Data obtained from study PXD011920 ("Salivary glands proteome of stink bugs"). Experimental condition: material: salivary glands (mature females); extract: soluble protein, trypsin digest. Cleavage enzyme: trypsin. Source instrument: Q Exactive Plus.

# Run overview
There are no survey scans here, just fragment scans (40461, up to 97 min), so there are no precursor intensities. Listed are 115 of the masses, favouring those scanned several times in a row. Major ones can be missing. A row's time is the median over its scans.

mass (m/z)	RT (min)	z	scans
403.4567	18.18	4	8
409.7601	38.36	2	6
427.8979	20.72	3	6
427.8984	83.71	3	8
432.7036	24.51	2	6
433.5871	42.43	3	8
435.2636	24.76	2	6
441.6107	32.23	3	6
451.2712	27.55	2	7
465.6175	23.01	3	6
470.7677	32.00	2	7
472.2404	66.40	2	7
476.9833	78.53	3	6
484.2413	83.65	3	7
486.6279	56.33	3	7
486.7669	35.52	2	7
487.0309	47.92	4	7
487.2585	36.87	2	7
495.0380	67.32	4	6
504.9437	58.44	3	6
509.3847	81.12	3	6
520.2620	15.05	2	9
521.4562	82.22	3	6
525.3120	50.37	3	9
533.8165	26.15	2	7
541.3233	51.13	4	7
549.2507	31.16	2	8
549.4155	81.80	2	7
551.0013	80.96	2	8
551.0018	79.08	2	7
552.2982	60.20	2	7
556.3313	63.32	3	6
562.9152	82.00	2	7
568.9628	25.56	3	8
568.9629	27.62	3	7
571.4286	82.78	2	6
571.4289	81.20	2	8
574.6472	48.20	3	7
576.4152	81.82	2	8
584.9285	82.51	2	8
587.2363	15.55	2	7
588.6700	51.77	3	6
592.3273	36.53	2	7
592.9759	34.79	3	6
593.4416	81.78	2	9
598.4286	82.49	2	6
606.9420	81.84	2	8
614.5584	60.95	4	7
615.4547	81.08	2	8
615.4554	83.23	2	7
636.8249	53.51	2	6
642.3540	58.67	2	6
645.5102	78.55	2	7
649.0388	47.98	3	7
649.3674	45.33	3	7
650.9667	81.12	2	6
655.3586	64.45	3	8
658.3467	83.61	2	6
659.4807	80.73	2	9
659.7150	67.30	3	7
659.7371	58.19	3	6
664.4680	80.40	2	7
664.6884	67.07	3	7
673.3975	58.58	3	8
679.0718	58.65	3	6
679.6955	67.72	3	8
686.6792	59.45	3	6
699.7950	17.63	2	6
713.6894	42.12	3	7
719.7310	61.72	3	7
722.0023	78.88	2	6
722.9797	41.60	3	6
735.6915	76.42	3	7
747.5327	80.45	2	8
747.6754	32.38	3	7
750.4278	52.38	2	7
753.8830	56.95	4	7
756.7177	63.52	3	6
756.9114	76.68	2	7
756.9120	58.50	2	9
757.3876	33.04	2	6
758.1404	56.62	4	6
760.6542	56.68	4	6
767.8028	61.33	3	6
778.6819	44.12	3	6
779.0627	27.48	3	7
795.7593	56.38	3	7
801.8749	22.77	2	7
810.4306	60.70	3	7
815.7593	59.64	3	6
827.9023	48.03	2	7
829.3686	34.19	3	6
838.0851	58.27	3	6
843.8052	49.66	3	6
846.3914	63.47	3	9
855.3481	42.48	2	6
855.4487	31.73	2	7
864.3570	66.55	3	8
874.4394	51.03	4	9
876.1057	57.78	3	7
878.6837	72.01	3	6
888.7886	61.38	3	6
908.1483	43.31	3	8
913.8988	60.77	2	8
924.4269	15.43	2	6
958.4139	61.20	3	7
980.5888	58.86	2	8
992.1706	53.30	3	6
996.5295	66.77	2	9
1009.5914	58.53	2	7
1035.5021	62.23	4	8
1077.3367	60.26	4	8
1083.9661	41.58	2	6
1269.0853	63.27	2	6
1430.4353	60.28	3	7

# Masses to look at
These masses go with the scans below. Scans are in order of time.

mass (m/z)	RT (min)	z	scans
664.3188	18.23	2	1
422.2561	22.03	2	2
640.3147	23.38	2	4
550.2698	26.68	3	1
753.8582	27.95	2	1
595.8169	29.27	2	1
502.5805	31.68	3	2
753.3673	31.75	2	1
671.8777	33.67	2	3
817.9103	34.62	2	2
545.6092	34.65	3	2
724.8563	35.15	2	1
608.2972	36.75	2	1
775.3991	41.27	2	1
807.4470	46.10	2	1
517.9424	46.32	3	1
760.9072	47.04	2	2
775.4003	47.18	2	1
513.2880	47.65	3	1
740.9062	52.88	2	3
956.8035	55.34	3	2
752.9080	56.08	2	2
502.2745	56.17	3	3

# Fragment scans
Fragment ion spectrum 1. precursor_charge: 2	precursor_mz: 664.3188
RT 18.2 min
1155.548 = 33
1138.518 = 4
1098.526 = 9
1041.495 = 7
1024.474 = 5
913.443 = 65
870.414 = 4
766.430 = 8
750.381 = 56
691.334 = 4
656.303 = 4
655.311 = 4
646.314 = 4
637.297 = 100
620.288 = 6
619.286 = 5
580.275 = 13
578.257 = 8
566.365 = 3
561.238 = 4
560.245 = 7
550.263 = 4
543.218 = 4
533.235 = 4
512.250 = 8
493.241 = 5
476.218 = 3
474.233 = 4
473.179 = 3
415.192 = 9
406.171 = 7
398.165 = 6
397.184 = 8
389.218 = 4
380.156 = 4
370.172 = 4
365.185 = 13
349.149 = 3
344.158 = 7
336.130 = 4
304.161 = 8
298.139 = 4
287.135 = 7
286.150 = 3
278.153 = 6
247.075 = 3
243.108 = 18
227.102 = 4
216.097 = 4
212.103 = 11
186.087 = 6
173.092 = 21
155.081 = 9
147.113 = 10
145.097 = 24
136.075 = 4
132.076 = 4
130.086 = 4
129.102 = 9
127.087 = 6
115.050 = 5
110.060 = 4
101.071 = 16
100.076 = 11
Peak labels: 147.113: y1+; 278.153: y2+; 365.185: y3+; 493.241: y4+; 580.275: y5+; 637.297: y6+; 750.381: y7+; 913.443: y8+; 1041.495: y9+; 1098.526: y10+; 1155.548: y11+; 173.092: b2+; 287.135: b4+; 415.192: b5+; 578.257: b6+; 691.334: b7+; 129.102: y1-H2O+; 130.086: y1-NH3+; 476.218: y4-NH3+; 619.286: y6-H2O+; 1024.474: y9-NH3+; 512.250: y9-H2O++; 1138.518: y11-NH3+; 620.288: y12-NH3++; 155.081: b2-H2O+; 212.103: b3-H2O+; 397.184: b5-H2O+; 398.165: b5-NH3+; 560.245: b6-H2O+; 145.097: a2+; 550.263: a6+; 655.311: p-H2O++; 115.050: GG internal; 186.087: GQ internal; 216.097: SQ internal; 243.108: GGQ internal; 344.158: TGGQ internal; 349.149: GQY internal; 406.171: GGQY internal; 101.071: immonium Q; 136.075: immonium Y
Ranked matches:
* ATGGQYIGSQSMK	99%

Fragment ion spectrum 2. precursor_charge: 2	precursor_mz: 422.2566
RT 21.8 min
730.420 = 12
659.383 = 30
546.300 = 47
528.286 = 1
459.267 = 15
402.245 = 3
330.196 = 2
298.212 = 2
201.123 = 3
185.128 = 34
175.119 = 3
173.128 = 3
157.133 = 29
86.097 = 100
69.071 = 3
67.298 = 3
Peak labels: 175.119: y1+; 402.245: y4+; 459.267: y5+; 546.300: y6+; 659.383: y7+; 330.196: y7++; 730.420: y8+; 185.128: b2+; 298.212: b3+; 528.286: y6-H2O+; 157.133: a2+; 173.128: IS-CO internal; 201.123: IS internal; 86.097: immonium L/I
Ranked matches:
* IAISGGGLR	99%

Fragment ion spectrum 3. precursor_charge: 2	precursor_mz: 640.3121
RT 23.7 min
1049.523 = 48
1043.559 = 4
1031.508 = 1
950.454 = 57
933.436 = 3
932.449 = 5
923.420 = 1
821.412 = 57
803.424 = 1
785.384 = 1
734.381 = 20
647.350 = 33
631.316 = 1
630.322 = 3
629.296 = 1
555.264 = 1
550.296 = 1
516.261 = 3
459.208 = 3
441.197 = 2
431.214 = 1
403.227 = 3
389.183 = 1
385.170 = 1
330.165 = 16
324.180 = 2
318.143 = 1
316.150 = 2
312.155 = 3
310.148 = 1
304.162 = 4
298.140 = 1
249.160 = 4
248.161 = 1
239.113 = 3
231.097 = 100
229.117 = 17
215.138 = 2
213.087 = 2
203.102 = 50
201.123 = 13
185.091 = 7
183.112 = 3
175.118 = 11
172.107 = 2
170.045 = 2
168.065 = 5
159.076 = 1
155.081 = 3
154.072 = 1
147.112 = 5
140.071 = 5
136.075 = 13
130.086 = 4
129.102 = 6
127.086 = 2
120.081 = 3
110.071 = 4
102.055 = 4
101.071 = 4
Peak labels: 175.118: y1+; 304.162: y2+; 403.227: y3+; 550.296: y4+; 647.350: y5+; 324.180: y5++; 734.381: y6+; 821.412: y7+; 950.454: y8+; 1049.523: y9+; 231.097: b2+; 330.165: b3+; 459.208: b4+; 630.322: y5-NH3+; 932.449: y8-H2O+; 933.436: y8-NH3+; 1031.508: y9-H2O+; 516.261: y9-H2O++; 213.087: b2-H2O+; 312.155: b3-H2O+; 441.197: b4-H2O+; 203.102: a2+; 431.214: a4+; 185.091: SP internal; 201.123: EV-CO internal; 229.117: EV internal; 298.140: VES-H2O internal; 316.150: VES internal; 102.055: immonium E; 120.081: immonium F
Ranked matches:
* TEVESSPFVER	99%

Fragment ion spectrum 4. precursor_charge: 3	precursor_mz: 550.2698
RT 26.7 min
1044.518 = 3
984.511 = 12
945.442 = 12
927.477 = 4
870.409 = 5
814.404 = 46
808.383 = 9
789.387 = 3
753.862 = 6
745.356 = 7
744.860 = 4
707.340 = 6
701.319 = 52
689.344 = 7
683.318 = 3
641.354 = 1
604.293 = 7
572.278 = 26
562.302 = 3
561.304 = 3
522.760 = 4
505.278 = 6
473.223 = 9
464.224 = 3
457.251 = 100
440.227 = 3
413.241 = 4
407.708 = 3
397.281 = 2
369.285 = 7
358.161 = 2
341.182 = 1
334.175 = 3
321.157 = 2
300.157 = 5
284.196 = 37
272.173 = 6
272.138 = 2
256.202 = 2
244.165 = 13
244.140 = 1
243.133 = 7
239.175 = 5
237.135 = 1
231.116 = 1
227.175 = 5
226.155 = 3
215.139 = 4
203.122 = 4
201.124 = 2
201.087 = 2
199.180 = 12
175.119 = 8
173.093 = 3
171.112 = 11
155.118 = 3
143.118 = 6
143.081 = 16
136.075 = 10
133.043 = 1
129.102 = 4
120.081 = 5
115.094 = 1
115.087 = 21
Peak labels: 244.165: y2+; 505.278: y4+; 707.340: y6+; 808.383: y7+; 945.442: y8+; 473.223: y8++; 1044.518: y9+; 522.760: y9++; 604.293: y10++; 689.344: y12++; 753.862: y13++; 789.387: y14++; 143.081: b2+; 129.102: y1-H2O+; 226.155: y2-H2O+; 341.182: y3-NH3+; 464.224: y8-H2O++; 744.860: y13-H2O++; 745.356: y13-NH3++; 115.087: a2+; 300.157: EGL internal; 334.175: GLY internal; 120.081: immonium F; 136.075: immonium Y
Ranked matches:
* AAEGLYVHTSDFNPK	99%
Probably co-isolated: LGIIEDPANR, charge 2, m/z 549.30; its peaks: 171.112: b2+; 175.119: y1+; 284.196: b3+; 397.281: b4+; 457.251: y4+; 572.278: y5+; 641.354: b6+; 701.319: y6+; 814.404: y7+; 984.511: y9+

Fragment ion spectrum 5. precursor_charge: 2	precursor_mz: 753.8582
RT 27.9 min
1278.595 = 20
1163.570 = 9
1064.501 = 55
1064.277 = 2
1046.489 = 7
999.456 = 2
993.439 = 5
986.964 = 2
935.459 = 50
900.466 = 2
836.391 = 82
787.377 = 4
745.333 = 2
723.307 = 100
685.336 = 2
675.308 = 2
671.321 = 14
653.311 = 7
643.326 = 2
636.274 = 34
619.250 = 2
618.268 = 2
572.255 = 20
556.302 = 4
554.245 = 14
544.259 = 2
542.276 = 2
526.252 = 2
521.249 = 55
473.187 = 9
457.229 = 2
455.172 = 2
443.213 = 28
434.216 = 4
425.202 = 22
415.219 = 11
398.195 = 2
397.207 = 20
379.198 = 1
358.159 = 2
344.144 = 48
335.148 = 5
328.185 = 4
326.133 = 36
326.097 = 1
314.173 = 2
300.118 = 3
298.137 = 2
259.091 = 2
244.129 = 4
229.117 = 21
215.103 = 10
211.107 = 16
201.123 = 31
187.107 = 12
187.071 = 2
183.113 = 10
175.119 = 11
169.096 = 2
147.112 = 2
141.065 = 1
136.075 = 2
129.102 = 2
Peak labels: 175.119: y1+; 335.148: y2+; 434.216: y3+; 521.249: y4+; 636.274: y5+; 723.307: y6+; 836.391: y7+; 935.459: y8+; 1064.501: y9+; 1163.570: y10+; 1278.595: y11+; 229.117: b2+; 344.144: b3+; 443.213: b4+; 572.255: b5+; 671.321: b6+; 618.268: y5-H2O+; 619.250: y5-NH3+; 1046.489: y9-H2O+; 211.107: b2-H2O+; 326.133: b3-H2O+; 425.202: b4-H2O+; 554.245: b5-H2O+; 653.311: b6-H2O+; 201.123: a2+; 415.219: a4+; 544.259: a5+; 643.326: a6+; 169.096: SV-H2O internal; 187.107: SV internal; 215.103: VD internal; 314.173: VDV internal; 328.185: VEV internal
Ranked matches:
* EVDVEVISN[+0.9840]SVC[+57.0215]R	99%

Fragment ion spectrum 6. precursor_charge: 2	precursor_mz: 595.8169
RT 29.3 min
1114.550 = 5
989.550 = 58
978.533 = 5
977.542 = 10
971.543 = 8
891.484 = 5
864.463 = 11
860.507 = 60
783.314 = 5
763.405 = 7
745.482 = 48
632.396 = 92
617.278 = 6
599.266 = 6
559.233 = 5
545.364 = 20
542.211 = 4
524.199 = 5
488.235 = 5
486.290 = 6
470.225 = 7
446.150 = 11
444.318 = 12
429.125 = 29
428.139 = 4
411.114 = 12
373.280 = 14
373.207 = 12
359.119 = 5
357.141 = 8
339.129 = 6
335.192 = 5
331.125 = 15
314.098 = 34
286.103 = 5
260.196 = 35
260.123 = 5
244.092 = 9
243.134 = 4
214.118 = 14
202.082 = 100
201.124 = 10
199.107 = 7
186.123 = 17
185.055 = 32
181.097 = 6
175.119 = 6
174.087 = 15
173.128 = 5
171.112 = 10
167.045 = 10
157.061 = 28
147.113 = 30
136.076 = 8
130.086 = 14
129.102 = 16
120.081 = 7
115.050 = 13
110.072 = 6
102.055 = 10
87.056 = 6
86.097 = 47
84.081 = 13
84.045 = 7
Peak labels: 147.113: y1+; 260.196: y2+; 373.280: y3+; 444.318: y4+; 545.364: y5+; 632.396: y6+; 745.482: y7+; 860.507: y8+; 989.550: y9+; 202.082: b2+; 331.125: b3+; 446.150: b4+; 559.233: b5+; 129.102: y1-H2O+; 130.086: y1-NH3+; 971.543: y9-H2O+; 185.055: b2-NH3+; 314.098: b3-NH3+; 428.139: b4-H2O+; 429.125: b4-NH3+; 542.211: b5-NH3+; 174.087: a2+; 173.128: LS-CO internal; 201.124: LS internal; 244.092: NE internal; 260.123: STA internal; 359.119: NED internal; 373.207: LSTA internal; 84.045: immonium E-H2O; 84.081: immonium K-NH3; 86.097: immonium L/I; 87.056: immonium N; 102.055: immonium E
Ranked matches:
* SNEDLSTAILK	99%

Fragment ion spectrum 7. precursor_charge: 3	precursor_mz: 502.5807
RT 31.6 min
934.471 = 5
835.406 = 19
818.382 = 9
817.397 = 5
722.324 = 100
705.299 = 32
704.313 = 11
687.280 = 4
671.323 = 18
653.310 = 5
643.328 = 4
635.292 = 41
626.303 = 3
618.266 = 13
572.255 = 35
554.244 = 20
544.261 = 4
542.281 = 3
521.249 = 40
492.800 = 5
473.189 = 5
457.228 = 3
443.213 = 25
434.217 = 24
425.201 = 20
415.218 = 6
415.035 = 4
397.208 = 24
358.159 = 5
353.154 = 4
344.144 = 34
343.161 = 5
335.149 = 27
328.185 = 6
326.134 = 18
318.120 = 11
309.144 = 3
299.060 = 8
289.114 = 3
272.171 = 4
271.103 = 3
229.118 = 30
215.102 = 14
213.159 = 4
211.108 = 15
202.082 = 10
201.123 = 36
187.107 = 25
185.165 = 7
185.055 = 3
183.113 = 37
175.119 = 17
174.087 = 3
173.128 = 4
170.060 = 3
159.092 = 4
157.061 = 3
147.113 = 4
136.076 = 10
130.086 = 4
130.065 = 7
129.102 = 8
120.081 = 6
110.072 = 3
Compared with scan 5, the neutral mass is about 0.98 Da lighter. Shared peaks include that scan's b3+, b4+, b5+, b6+, y1+, y2+, y3+ and y4+. Shifted by that mass: that scan's y5+ to 635.292, y6+ to 722.324, y7+ to 835.406, y8+ to 934.471.
Peak labels: 175.119: y1+; 335.149: y2+; 434.217: y3+; 521.249: y4+; 635.292: y5+; 722.324: y6+; 835.406: y7+; 934.471: y8+; 229.118: b2+; 344.144: b3+; 443.213: b4+; 572.255: b5+; 671.323: b6+; 318.120: y2-NH3+; 618.266: y5-NH3+; 309.144: y5-H2O++; 704.313: y6-H2O+; 705.299: y6-NH3+; 353.154: y6-NH3++; 817.397: y7-H2O+; 818.382: y7-NH3+; 211.108: b2-H2O+; 326.134: b3-H2O+; 425.201: b4-H2O+; 554.244: b5-H2O+; 653.310: b6-H2O+; 201.123: a2+; 415.218: a4+; 544.261: a5+; 643.328: a6+; 174.087: SN-CO internal; 185.165: VI-CO internal; 187.107: SV internal; 202.082: SN internal; 213.159: VI internal; 215.102: VD internal; 271.103: SNS-H2O internal; 289.114: SNS internal; 328.185: VEV internal
Ranked matches:
* EVDVEVISNSVC[+57.0215]R	99%

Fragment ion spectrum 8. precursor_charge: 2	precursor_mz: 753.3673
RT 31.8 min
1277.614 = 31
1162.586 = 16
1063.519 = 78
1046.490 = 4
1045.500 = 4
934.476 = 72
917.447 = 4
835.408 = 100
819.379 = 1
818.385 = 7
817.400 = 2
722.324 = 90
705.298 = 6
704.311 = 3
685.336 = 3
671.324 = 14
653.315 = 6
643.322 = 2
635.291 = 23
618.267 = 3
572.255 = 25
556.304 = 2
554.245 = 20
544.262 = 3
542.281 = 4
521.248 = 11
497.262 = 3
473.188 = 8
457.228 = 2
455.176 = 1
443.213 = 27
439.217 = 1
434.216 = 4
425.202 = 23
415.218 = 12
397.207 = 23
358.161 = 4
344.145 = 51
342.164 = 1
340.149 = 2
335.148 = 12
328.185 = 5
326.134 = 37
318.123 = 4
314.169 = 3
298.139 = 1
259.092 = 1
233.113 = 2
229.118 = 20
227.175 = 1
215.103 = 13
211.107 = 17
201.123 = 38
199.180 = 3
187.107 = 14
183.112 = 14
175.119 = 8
The same neutral mass as scan 7, in a different charge state and at about the same time. Shared peaks include that scan's y1+, y2+, y3+, y4+, y5+, y6+, y7+ and y8+.
Peak labels: 175.119: y1+; 335.148: y2+; 434.216: y3+; 521.248: y4+; 635.291: y5+; 722.324: y6+; 835.408: y7+; 934.476: y8+; 1063.519: y9+; 1162.586: y10+; 1277.614: y11+; 229.118: b2+; 344.145: b3+; 443.213: b4+; 572.255: b5+; 671.324: b6+; 318.123: y2-NH3+; 618.267: y5-NH3+; 704.311: y6-H2O+; 705.298: y6-NH3+; 817.400: y7-H2O+; 818.385: y7-NH3+; 917.447: y8-NH3+; 1045.500: y9-H2O+; 1046.490: y9-NH3+; 211.107: b2-H2O+; 326.134: b3-H2O+; 425.202: b4-H2O+; 554.245: b5-H2O+; 653.315: b6-H2O+; 201.123: a2+; 415.218: a4+; 544.262: a5+; 187.107: SV internal; 215.103: VD internal; 314.169: VDV internal; 328.185: VEV internal
Ranked matches:
* EVDVEVISNSVC[+57.0215]R	99%

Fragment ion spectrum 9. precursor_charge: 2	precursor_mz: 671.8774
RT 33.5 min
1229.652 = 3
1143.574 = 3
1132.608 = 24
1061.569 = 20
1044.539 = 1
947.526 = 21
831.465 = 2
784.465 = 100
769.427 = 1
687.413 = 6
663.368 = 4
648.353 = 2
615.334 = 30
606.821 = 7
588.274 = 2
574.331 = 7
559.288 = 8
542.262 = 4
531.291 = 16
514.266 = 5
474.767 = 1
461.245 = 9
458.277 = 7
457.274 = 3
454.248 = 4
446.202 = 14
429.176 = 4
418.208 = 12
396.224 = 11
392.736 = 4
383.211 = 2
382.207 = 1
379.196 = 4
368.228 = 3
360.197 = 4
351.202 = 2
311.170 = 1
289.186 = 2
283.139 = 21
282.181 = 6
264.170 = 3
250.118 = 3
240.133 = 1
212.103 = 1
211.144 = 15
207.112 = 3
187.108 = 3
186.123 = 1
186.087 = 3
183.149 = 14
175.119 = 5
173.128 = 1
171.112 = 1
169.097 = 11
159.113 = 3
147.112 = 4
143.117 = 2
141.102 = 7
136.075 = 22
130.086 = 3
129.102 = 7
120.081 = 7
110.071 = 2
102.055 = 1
Peak labels: 175.119: y1+; 360.197: y3+; 461.245: y4+; 574.331: y5+; 687.413: y6+; 784.465: y7+; 392.736: y7++; 947.526: y8+; 1061.569: y9+; 531.291: y9++; 1132.608: y10+; 1229.652: y11+; 615.334: y11++; 211.144: b2+; 282.181: b3+; 396.224: b4+; 559.288: b5+; 769.427: b7+; 1044.539: y9-NH3+; 606.821: y11-NH3++; 264.170: b3-H2O+; 379.196: b4-NH3+; 542.262: b5-NH3+; 183.149: a2+; 368.228: a4+; 663.368: p-NH3++; 141.102: PA-CO internal; 169.097: PA internal; 186.087: AN internal; 283.139: PAN internal; 446.202: PANY internal; 136.075: immonium Y
Ranked matches:
* LPANYPLLTGQR	99%

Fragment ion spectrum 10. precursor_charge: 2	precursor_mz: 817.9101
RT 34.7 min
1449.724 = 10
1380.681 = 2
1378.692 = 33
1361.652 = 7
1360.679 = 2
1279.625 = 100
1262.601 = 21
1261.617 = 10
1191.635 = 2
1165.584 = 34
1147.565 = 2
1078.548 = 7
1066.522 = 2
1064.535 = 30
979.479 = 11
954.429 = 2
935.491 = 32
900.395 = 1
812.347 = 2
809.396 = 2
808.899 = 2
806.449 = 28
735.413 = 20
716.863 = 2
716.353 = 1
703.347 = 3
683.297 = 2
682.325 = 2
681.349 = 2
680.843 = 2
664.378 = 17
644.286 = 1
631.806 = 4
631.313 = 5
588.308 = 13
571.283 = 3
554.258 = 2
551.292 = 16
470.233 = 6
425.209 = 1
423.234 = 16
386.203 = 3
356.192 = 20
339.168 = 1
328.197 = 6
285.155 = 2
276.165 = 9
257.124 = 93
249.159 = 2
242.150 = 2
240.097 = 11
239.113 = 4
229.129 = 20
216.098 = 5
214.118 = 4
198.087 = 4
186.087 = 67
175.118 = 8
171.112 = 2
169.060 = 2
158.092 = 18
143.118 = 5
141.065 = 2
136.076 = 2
Peak labels: 175.118: y1+; 276.165: y2+; 423.234: y3+; 551.292: y4+; 664.378: y5+; 735.413: y6+; 806.449: y7+; 935.491: y8+; 1064.535: y9+; 1165.584: y10+; 1279.625: y11+; 1378.692: y12+; 1449.724: y13+; 186.087: b2+; 257.124: b3+; 356.192: b4+; 470.233: b5+; 571.283: b6+; 900.395: b9+; 1147.565: y10-H2O+; 1261.617: y11-H2O+; 1262.601: y11-NH3+; 631.313: y11-H2O++; 631.806: y11-NH3++; 1360.679: y12-H2O+; 680.843: y12-H2O++; 169.060: b2-NH3+; 239.113: b3-H2O+; 240.097: b3-NH3+; 339.168: b4-NH3+; 554.258: b6-NH3+; 683.297: b7-NH3+; 812.347: b8-NH3+; 1066.522: b11-H2O+; 158.092: a2+; 229.129: a3+; 328.197: a4+; 808.899: p-H2O++; 809.396: p-NH3++; 143.118: AV-CO internal; 171.112: AV internal; 198.087: NT-H2O internal; 214.118: VN internal; 216.098: NT internal; 242.150: LQ internal; 285.155: AVN internal; 386.203: AVNT internal; 681.349: y12-H2O++ isotope
Ranked matches:
* NAAVNTEEAALQFTR	99%

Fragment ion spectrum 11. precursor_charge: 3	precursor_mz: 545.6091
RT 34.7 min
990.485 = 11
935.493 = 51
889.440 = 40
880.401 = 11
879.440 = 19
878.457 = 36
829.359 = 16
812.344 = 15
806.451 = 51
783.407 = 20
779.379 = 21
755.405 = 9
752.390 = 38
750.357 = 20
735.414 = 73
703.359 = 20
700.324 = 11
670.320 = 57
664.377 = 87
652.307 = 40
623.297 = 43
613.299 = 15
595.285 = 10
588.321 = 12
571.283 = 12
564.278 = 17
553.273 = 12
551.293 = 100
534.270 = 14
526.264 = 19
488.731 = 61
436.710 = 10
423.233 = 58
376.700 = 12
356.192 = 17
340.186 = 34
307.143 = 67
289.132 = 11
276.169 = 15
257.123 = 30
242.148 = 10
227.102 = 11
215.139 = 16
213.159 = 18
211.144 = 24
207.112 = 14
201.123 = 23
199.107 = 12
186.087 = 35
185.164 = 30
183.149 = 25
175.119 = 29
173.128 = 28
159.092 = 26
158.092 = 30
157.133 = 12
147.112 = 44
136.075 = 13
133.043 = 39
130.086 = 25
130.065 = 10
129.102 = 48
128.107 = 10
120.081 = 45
The same neutral mass as scan 10, at another charge and at about the same time. Shared peaks include scan 10's y1+, y2+, y3+, y4+, y5+, y6+, y7+ and y8+.
Peak labels: 175.119: y1+; 276.169: y2+; 423.233: y3+; 551.293: y4+; 664.377: y5+; 735.414: y6+; 806.451: y7+; 935.493: y8+; 186.087: b2+; 257.123: b3+; 356.192: b4+; 571.283: b6+; 700.324: b7+; 829.359: b8+; 534.270: y4-NH3+; 553.273: b6-H2O+; 812.344: b8-NH3+; 158.092: a2+; 242.148: LQ internal; 120.081: immonium F
Ranked matches:
* NAAVNTEEAALQFTR	99%

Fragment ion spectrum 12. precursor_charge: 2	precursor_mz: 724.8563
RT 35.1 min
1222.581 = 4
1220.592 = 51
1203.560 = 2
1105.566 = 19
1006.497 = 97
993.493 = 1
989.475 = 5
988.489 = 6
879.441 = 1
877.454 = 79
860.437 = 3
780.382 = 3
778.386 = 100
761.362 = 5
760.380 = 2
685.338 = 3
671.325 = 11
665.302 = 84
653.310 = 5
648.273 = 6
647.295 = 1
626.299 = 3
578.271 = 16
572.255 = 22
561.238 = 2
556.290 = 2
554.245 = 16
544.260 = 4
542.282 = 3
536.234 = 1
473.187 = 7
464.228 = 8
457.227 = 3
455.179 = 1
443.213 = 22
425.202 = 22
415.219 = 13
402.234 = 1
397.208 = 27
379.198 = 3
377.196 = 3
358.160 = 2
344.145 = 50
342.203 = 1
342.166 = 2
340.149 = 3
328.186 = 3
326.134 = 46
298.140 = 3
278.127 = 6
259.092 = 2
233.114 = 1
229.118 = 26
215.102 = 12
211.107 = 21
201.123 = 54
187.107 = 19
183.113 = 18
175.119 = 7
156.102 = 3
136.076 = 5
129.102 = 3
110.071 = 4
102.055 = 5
Relative to scan 8, this peptide measures about 57.02 Da lighter. Shared peaks include scan 8's b2+, b3+, b4+, b5+, b6+ and y1+. Shifted by that mass: that scan's y2+ to 278.127, y3+ to 377.196, y4+ to 464.228, y5+ to 578.271, y6+ to 665.302.
Peak labels: 175.119: y1+; 278.127: y2+; 377.196: y3+; 464.228: y4+; 578.271: y5+; 665.302: y6+; 778.386: y7+; 877.454: y8+; 1006.497: y9+; 1105.566: y10+; 1220.592: y11+; 229.118: b2+; 344.145: b3+; 443.213: b4+; 572.255: b5+; 671.325: b6+; 647.295: y6-H2O+; 648.273: y6-NH3+; 760.380: y7-H2O+; 761.362: y7-NH3+; 988.489: y9-H2O+; 989.475: y9-NH3+; 1203.560: y11-NH3+; 211.107: b2-H2O+; 326.134: b3-H2O+; 425.202: b4-H2O+; 554.245: b5-H2O+; 653.310: b6-H2O+; 102.055: a1+; 201.123: a2+; 415.219: a4+; 544.260: a5+; 187.107: SV internal; 215.102: VD internal; 328.186: VEV internal; 342.203: EVI internal
Ranked matches:
* EVDVEVISNSVCR	99%

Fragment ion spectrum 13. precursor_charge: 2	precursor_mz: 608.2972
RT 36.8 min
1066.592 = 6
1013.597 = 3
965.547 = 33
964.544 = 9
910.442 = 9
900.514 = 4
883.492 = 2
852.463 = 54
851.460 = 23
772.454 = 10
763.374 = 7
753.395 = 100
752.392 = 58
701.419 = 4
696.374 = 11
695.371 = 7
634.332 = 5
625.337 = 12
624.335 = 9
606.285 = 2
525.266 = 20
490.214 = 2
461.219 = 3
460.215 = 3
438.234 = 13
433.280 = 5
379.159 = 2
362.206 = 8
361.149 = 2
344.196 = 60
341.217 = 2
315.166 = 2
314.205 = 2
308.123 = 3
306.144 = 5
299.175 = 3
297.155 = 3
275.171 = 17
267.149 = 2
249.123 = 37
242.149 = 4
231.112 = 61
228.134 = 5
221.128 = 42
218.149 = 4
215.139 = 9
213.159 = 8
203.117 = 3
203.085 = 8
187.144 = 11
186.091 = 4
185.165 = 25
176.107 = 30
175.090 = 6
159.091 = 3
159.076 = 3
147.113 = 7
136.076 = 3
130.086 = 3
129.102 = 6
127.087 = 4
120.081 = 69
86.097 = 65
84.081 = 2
Peak labels: 634.332: y5+; 763.374: y6+; 910.442: y7+; 159.076: b2+; 306.144: b3+; 120.081: immonium F
Ranked matches:
* TGFFEMQTVR	90%

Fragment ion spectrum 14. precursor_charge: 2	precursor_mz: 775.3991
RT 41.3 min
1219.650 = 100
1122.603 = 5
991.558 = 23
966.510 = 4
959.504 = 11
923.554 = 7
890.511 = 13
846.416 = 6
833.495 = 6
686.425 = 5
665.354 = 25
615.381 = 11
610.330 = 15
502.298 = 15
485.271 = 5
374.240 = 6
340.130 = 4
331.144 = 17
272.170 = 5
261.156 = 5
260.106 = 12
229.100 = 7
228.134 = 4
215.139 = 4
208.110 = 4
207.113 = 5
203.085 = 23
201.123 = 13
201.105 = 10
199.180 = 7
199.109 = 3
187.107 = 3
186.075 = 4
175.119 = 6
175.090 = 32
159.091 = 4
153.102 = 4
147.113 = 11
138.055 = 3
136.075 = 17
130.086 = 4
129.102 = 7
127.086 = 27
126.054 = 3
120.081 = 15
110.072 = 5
Peak labels: 147.113: y1+; 261.156: y2+; 374.240: y3+; 502.298: y4+; 615.381: y5+; 686.425: y6+; 833.495: y7+; 890.511: y8+; 991.558: y9+; 1122.603: y10+; 1219.650: y11+; 610.330: y11++; 203.085: b2+; 331.144: b3+; 129.102: y1-H2O+; 130.086: y1-NH3+; 485.271: y4-NH3+; 665.354: y12-H2O++; 175.090: a2+; 201.105: PM-CO internal; 228.134: LN internal; 229.100: PM internal; 260.106: MQ internal; 120.081: immonium F
Ranked matches:
* AMQPMTGFAIQLNK	99%

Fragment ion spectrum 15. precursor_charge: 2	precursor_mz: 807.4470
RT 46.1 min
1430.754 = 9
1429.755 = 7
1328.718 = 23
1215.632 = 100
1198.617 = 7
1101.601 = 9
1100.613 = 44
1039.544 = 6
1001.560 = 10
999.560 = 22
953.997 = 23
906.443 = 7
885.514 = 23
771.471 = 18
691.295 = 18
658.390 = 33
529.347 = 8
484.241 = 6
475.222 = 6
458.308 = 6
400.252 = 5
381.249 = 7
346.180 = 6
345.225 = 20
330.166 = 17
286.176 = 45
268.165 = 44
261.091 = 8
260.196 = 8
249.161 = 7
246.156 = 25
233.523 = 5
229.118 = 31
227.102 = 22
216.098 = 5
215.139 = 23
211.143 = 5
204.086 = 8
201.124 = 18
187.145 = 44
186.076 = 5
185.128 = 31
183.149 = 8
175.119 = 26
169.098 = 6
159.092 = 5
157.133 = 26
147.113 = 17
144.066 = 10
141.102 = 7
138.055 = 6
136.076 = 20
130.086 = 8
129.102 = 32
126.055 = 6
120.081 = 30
Peak labels: 175.119: y1+; 246.156: y2+; 345.225: y3+; 458.308: y4+; 529.347: y5+; 658.390: y6+; 771.471: y7+; 885.514: y8+; 999.560: y9+; 1100.613: y10+; 1215.632: y11+; 1328.718: y12+; 1429.755: y13+; 185.128: b2+; 286.176: b3+; 1198.617: y11-NH3+; 268.165: b3-H2O+; 381.249: b4-H2O+; 157.133: a2+; 187.145: LT-CO internal; 201.124: ID-CO internal; 215.139: LT internal; 216.098: TN internal; 229.118: ID internal; 330.166: TID internal; 1430.754: y13+ isotope
Ranked matches:
* ALTIDTNNIEALVAR	99%

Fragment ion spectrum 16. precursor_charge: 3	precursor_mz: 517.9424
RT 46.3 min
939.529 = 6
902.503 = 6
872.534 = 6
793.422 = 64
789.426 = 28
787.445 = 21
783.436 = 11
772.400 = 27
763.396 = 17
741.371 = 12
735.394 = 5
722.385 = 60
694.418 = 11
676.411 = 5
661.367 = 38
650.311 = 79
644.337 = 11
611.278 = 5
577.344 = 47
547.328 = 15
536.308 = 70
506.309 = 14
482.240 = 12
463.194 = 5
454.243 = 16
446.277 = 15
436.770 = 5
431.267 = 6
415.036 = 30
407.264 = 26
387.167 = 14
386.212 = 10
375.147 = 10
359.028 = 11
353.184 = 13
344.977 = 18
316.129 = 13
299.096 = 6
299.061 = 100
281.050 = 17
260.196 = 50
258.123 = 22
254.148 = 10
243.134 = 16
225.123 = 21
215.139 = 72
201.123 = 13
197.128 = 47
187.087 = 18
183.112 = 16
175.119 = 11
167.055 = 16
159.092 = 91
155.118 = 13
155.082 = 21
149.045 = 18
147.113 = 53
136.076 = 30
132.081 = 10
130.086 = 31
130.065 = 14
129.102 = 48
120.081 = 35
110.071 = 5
Peak labels: 147.113: y1+; 260.196: y2+; 446.277: y3+; 547.328: y4+; 661.367: y5+; 789.426: y6+; 902.503: y7+; 650.311: b5+; 763.396: b6+; 129.102: y1-H2O+; 130.086: y1-NH3+; 644.337: y5-NH3+; 772.400: y6-NH3+; 386.212: y6-H2O++; 375.147: WGM internal; 120.081: immonium F; 159.092: immonium W
Ranked matches:
* KFWGMLQNTWIK	98%

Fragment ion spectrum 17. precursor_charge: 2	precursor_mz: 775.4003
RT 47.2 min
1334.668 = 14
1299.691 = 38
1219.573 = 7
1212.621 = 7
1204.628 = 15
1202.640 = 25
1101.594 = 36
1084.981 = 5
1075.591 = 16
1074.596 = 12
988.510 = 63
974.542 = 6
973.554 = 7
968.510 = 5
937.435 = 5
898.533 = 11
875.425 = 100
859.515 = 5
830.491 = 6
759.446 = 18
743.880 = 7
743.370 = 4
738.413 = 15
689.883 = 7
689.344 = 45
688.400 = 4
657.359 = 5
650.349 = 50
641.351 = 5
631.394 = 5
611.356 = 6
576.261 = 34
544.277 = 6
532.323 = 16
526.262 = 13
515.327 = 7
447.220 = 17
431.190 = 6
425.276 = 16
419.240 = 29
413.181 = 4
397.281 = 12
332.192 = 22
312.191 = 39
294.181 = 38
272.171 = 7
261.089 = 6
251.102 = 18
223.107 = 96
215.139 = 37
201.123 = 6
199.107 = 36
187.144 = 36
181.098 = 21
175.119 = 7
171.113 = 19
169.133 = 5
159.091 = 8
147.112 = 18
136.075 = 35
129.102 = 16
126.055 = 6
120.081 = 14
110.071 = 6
Peak labels: 147.112: y1+; 332.192: y3+; 447.220: y4+; 576.261: y5+; 689.344: y6+; 875.425: y7+; 988.510: y8+; 1101.594: y9+; 1202.640: y10+; 1299.691: y11+; 650.349: y11++; 251.102: b2+; 974.542: b8+; 129.102: y1-H2O+; 431.190: b4-H2O+; 544.277: b5-H2O+; 657.359: b6-H2O+; 223.107: a2+; 171.113: PT-CO internal; 181.098: PT-H2O internal; 187.144: TL-CO internal; 199.107: PT internal; 215.139: TL internal; 294.181: PTL-H2O internal; 312.191: PTL internal; 425.276: PTLL internal; 611.356: PTLLW internal; 136.075: immonium Y; 159.091: immonium W
Ranked matches:
* SYPTLLWIEDGQK	99%

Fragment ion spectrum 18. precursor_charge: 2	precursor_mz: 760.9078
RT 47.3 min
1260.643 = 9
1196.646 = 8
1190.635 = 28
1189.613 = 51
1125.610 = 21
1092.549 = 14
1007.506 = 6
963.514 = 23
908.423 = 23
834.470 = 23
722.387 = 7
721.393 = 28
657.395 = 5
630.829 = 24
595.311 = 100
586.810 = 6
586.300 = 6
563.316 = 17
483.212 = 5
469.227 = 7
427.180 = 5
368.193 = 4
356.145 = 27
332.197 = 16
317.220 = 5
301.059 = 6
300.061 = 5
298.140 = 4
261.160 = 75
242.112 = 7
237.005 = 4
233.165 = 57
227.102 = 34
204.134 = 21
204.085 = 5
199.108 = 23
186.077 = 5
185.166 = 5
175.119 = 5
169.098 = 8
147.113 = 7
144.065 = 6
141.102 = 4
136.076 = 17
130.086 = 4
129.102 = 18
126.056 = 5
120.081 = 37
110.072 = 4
Peak labels: 147.113: y1+; 204.134: y2+; 317.220: y3+; 563.316: y5+; 721.393: y7+; 834.470: y8+; 963.514: y9+; 1092.549: y10+; 1189.613: y11+; 595.311: y11++; 1260.643: y12+; 630.829: y12++; 261.160: b2+; 332.197: b3+; 129.102: y1-H2O+; 130.086: y1-NH3+; 657.395: y7-CH4SO+; 1125.610: y11-CH4SO+; 586.300: y11-H2O++; 1196.646: y12-CH4SO+; 233.165: a2+; 141.102: AP-CO internal; 169.098: AP internal; 199.108: PE-CO internal; 227.102: PE internal; 298.140: APE internal; 356.145: PEE internal; 427.180: APEE internal; 469.227: PEEI internal; 120.081: immonium F
Ranked matches:
* LFAPEEISAM[+15.9949]VLGK	99%

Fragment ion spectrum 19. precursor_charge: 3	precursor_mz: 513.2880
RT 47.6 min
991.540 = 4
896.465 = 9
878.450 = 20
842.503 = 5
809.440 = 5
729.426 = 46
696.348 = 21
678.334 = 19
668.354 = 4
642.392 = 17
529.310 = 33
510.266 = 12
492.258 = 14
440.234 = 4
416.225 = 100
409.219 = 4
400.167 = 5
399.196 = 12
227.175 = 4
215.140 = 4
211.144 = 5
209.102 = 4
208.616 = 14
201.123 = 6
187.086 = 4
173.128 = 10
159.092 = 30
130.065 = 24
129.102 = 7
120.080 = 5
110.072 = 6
Peak labels: 416.225: y4+; 208.616: y4++; 529.310: y5+; 642.392: y6+; 729.426: y7+; 842.503: y8+; 209.102: b2+; 409.219: b4+; 510.266: b5+; 696.348: b6+; 896.465: b8+; 399.196: y4-NH3+; 492.258: b5-H2O+; 678.334: b6-H2O+; 878.450: b8-H2O+; 991.540: b9-H2O+; 668.354: a6+; 173.128: SI-CO internal; 201.123: SI internal; 211.144: LP internal; 215.140: IT internal; 227.175: IL internal; 110.072: immonium H; 159.092: immonium W
Ranked matches:
* HASITWLSILPSGR	99%

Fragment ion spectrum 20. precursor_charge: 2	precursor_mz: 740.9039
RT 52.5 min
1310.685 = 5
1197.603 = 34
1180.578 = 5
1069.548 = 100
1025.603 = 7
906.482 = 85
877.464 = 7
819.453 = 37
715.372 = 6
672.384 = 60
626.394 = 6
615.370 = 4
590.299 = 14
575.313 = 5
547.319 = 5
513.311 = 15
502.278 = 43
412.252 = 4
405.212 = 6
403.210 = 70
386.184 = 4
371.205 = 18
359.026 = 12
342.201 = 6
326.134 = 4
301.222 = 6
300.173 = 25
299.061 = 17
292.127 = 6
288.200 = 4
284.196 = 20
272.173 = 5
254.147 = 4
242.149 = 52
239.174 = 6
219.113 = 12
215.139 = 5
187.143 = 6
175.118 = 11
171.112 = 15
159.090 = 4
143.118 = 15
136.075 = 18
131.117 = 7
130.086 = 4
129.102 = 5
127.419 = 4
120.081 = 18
Peak labels: 175.118: y1+; 403.210: y3+; 502.278: y4+; 672.384: y6+; 819.453: y7+; 906.482: y8+; 1069.548: y9+; 1197.603: y10+; 1310.685: y11+; 171.112: b2+; 284.196: b3+; 412.252: b4+; 575.313: b5+; 386.184: y3-NH3+; 1180.578: y10-NH3+; 590.299: y10-H2O++; 143.118: a2+; 547.319: a5+; 242.149: IQ internal; 292.127: QY internal; 405.212: IQY internal; 120.081: immonium F; 136.075: immonium Y
Ranked matches:
* GLIQYSFGIVPMR	99%
Probably co-isolated: LDLISAQLLPQIR, charge 2, m/z 740.45; its peaks: 288.200: y2+; 342.201: b3+; 513.311: y4+; 626.394: y5+; 1025.603: y9+

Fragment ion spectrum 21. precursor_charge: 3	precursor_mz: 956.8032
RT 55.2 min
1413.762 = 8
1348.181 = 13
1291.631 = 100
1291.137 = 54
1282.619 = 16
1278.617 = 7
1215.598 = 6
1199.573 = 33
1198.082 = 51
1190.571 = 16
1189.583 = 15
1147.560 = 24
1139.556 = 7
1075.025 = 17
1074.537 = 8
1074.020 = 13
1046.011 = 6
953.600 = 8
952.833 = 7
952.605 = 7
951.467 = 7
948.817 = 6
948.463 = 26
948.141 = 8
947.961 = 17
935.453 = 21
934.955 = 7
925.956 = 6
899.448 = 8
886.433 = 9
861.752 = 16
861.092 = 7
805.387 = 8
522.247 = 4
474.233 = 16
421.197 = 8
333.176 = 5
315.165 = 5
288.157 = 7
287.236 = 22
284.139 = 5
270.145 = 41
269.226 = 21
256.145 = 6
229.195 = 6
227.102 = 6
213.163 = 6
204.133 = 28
Peak labels: none
Ranked matches: none found

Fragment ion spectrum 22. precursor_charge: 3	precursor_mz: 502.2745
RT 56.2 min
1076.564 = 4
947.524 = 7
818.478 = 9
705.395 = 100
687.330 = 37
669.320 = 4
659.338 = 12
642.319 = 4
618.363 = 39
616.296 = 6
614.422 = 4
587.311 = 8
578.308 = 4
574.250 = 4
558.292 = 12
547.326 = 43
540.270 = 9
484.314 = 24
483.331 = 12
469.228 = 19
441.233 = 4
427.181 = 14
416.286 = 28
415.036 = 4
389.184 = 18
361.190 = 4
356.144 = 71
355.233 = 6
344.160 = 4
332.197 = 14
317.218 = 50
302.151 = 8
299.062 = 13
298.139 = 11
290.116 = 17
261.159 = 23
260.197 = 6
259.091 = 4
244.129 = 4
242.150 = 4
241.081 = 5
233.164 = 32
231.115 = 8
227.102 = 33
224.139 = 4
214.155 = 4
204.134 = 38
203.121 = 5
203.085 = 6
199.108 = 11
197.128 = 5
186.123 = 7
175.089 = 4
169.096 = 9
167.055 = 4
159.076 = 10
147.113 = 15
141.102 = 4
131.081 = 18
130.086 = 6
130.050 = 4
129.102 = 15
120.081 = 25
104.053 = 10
Relative to scan 18, the neutral mass is about 16.00 Da lighter. Shared peaks include that scan's b2+, b3+, y1+, y2+ and y3+. Shifted by that mass: scan 18's y5+ to 547.326, y7+ to 705.395, y8+ to 818.478, y9+ to 947.524, y10+ to 1076.564.
Peak labels: 147.113: y1+; 204.134: y2+; 317.218: y3+; 416.286: y4+; 547.326: y5+; 618.363: y6+; 705.395: y7+; 818.478: y8+; 947.524: y9+; 1076.564: y10+; 587.311: y11++; 261.159: b2+; 332.197: b3+; 558.292: b5+; 687.330: b6+; 129.102: y1-H2O+; 130.086: y1-NH3+; 186.123: y2-H2O+; 578.308: y11-H2O++; 669.320: b6-H2O+; 233.164: a2+; 659.338: a6+; 131.081: SA-CO internal; 141.102: AP-CO internal; 159.076: SA internal; 169.096: AP internal; 175.089: AM-CO internal; 199.108: PE-CO internal; 203.085: AM internal; 203.121: MV-CO internal; 227.102: PE internal; 231.115: MV internal; 241.081: EE-H2O internal; 259.091: EE internal; 290.116: SAM internal; 298.139: APE internal; 302.151: AMV internal; 356.144: PEE internal; 389.184: SAMV internal; 427.181: APEE internal; 469.228: PEEI internal; 104.053: immonium M; 120.081: immonium F
Ranked matches:
* LFAPEEISAMVLGK	99%

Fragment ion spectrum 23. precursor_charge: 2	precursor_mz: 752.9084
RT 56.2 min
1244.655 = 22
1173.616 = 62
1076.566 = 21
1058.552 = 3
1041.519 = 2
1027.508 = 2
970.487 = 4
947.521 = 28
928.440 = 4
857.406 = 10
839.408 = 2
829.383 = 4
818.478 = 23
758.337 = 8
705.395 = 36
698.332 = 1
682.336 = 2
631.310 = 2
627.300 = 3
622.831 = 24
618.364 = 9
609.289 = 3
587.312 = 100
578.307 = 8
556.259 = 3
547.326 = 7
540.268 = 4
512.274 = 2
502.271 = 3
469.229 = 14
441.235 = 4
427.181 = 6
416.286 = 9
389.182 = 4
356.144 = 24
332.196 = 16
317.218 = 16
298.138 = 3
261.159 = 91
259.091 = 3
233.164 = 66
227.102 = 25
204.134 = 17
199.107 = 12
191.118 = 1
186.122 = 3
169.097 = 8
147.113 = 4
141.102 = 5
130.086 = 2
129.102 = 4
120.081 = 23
Same neutral mass as scan 22, in a different charge state and at about the same time. Recurring here: scan 22's y4+, y5+, y6+, y7+, y8+, y9+, y10+ and y11++.
Peak labels: 147.113: y1+; 204.134: y2+; 317.218: y3+; 416.286: y4+; 547.326: y5+; 618.364: y6+; 705.395: y7+; 818.478: y8+; 947.521: y9+; 1076.566: y10+; 1173.616: y11+; 587.312: y11++; 1244.655: y12+; 622.831: y12++; 261.159: b2+; 332.196: b3+; 129.102: y1-H2O+; 130.086: y1-NH3+; 186.122: y2-H2O+; 1058.552: y10-H2O+; 578.307: y11-H2O++; 233.164: a2+; 141.102: AP-CO internal; 169.097: AP internal; 199.107: PE-CO internal; 227.102: PE internal; 259.091: EE internal; 298.138: APE internal; 356.144: PEE internal; 389.182: SAMV internal; 427.181: APEE internal; 469.229: PEEI internal; 556.259: PEEIS internal; 627.300: PEEISA internal; 120.081: immonium F
Ranked matches:
* LFAPEEISAMVLGK	99%

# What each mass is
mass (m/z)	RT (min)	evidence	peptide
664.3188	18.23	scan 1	ATGGQYIGSQSMK
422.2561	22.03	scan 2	IAISGGGLR
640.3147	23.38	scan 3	TEVESSPFVER
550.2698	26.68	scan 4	AAEGLYVHTSDFNPK
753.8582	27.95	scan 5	EVDVEVISN[+0.9840]SVC[+57.0215]R
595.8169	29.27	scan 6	SNEDLSTAILK
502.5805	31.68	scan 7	EVDVEVISNSVC[+57.0215]R
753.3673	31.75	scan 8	EVDVEVISNSVC[+57.0215]R
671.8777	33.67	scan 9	LPANYPLLTGQR
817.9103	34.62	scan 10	NAAVNTEEAALQFTR
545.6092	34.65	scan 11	NAAVNTEEAALQFTR
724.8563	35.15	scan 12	EVDVEVISNSVCR
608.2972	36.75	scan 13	TGFFEMQTVR
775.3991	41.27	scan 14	AMQPMTGFAIQLNK
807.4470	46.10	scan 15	ALTIDTNNIEALVAR
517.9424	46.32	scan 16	KFWGMLQNTWIK
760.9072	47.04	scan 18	LFAPEEISAM[+15.9949]VLGK
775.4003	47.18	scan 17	SYPTLLWIEDGQK
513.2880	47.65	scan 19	HASITWLSILPSGR
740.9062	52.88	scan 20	GLIQYSFGIVPMR
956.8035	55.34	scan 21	unlabelled
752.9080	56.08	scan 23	LFAPEEISAMVLGK
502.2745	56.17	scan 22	LFAPEEISAMVLGK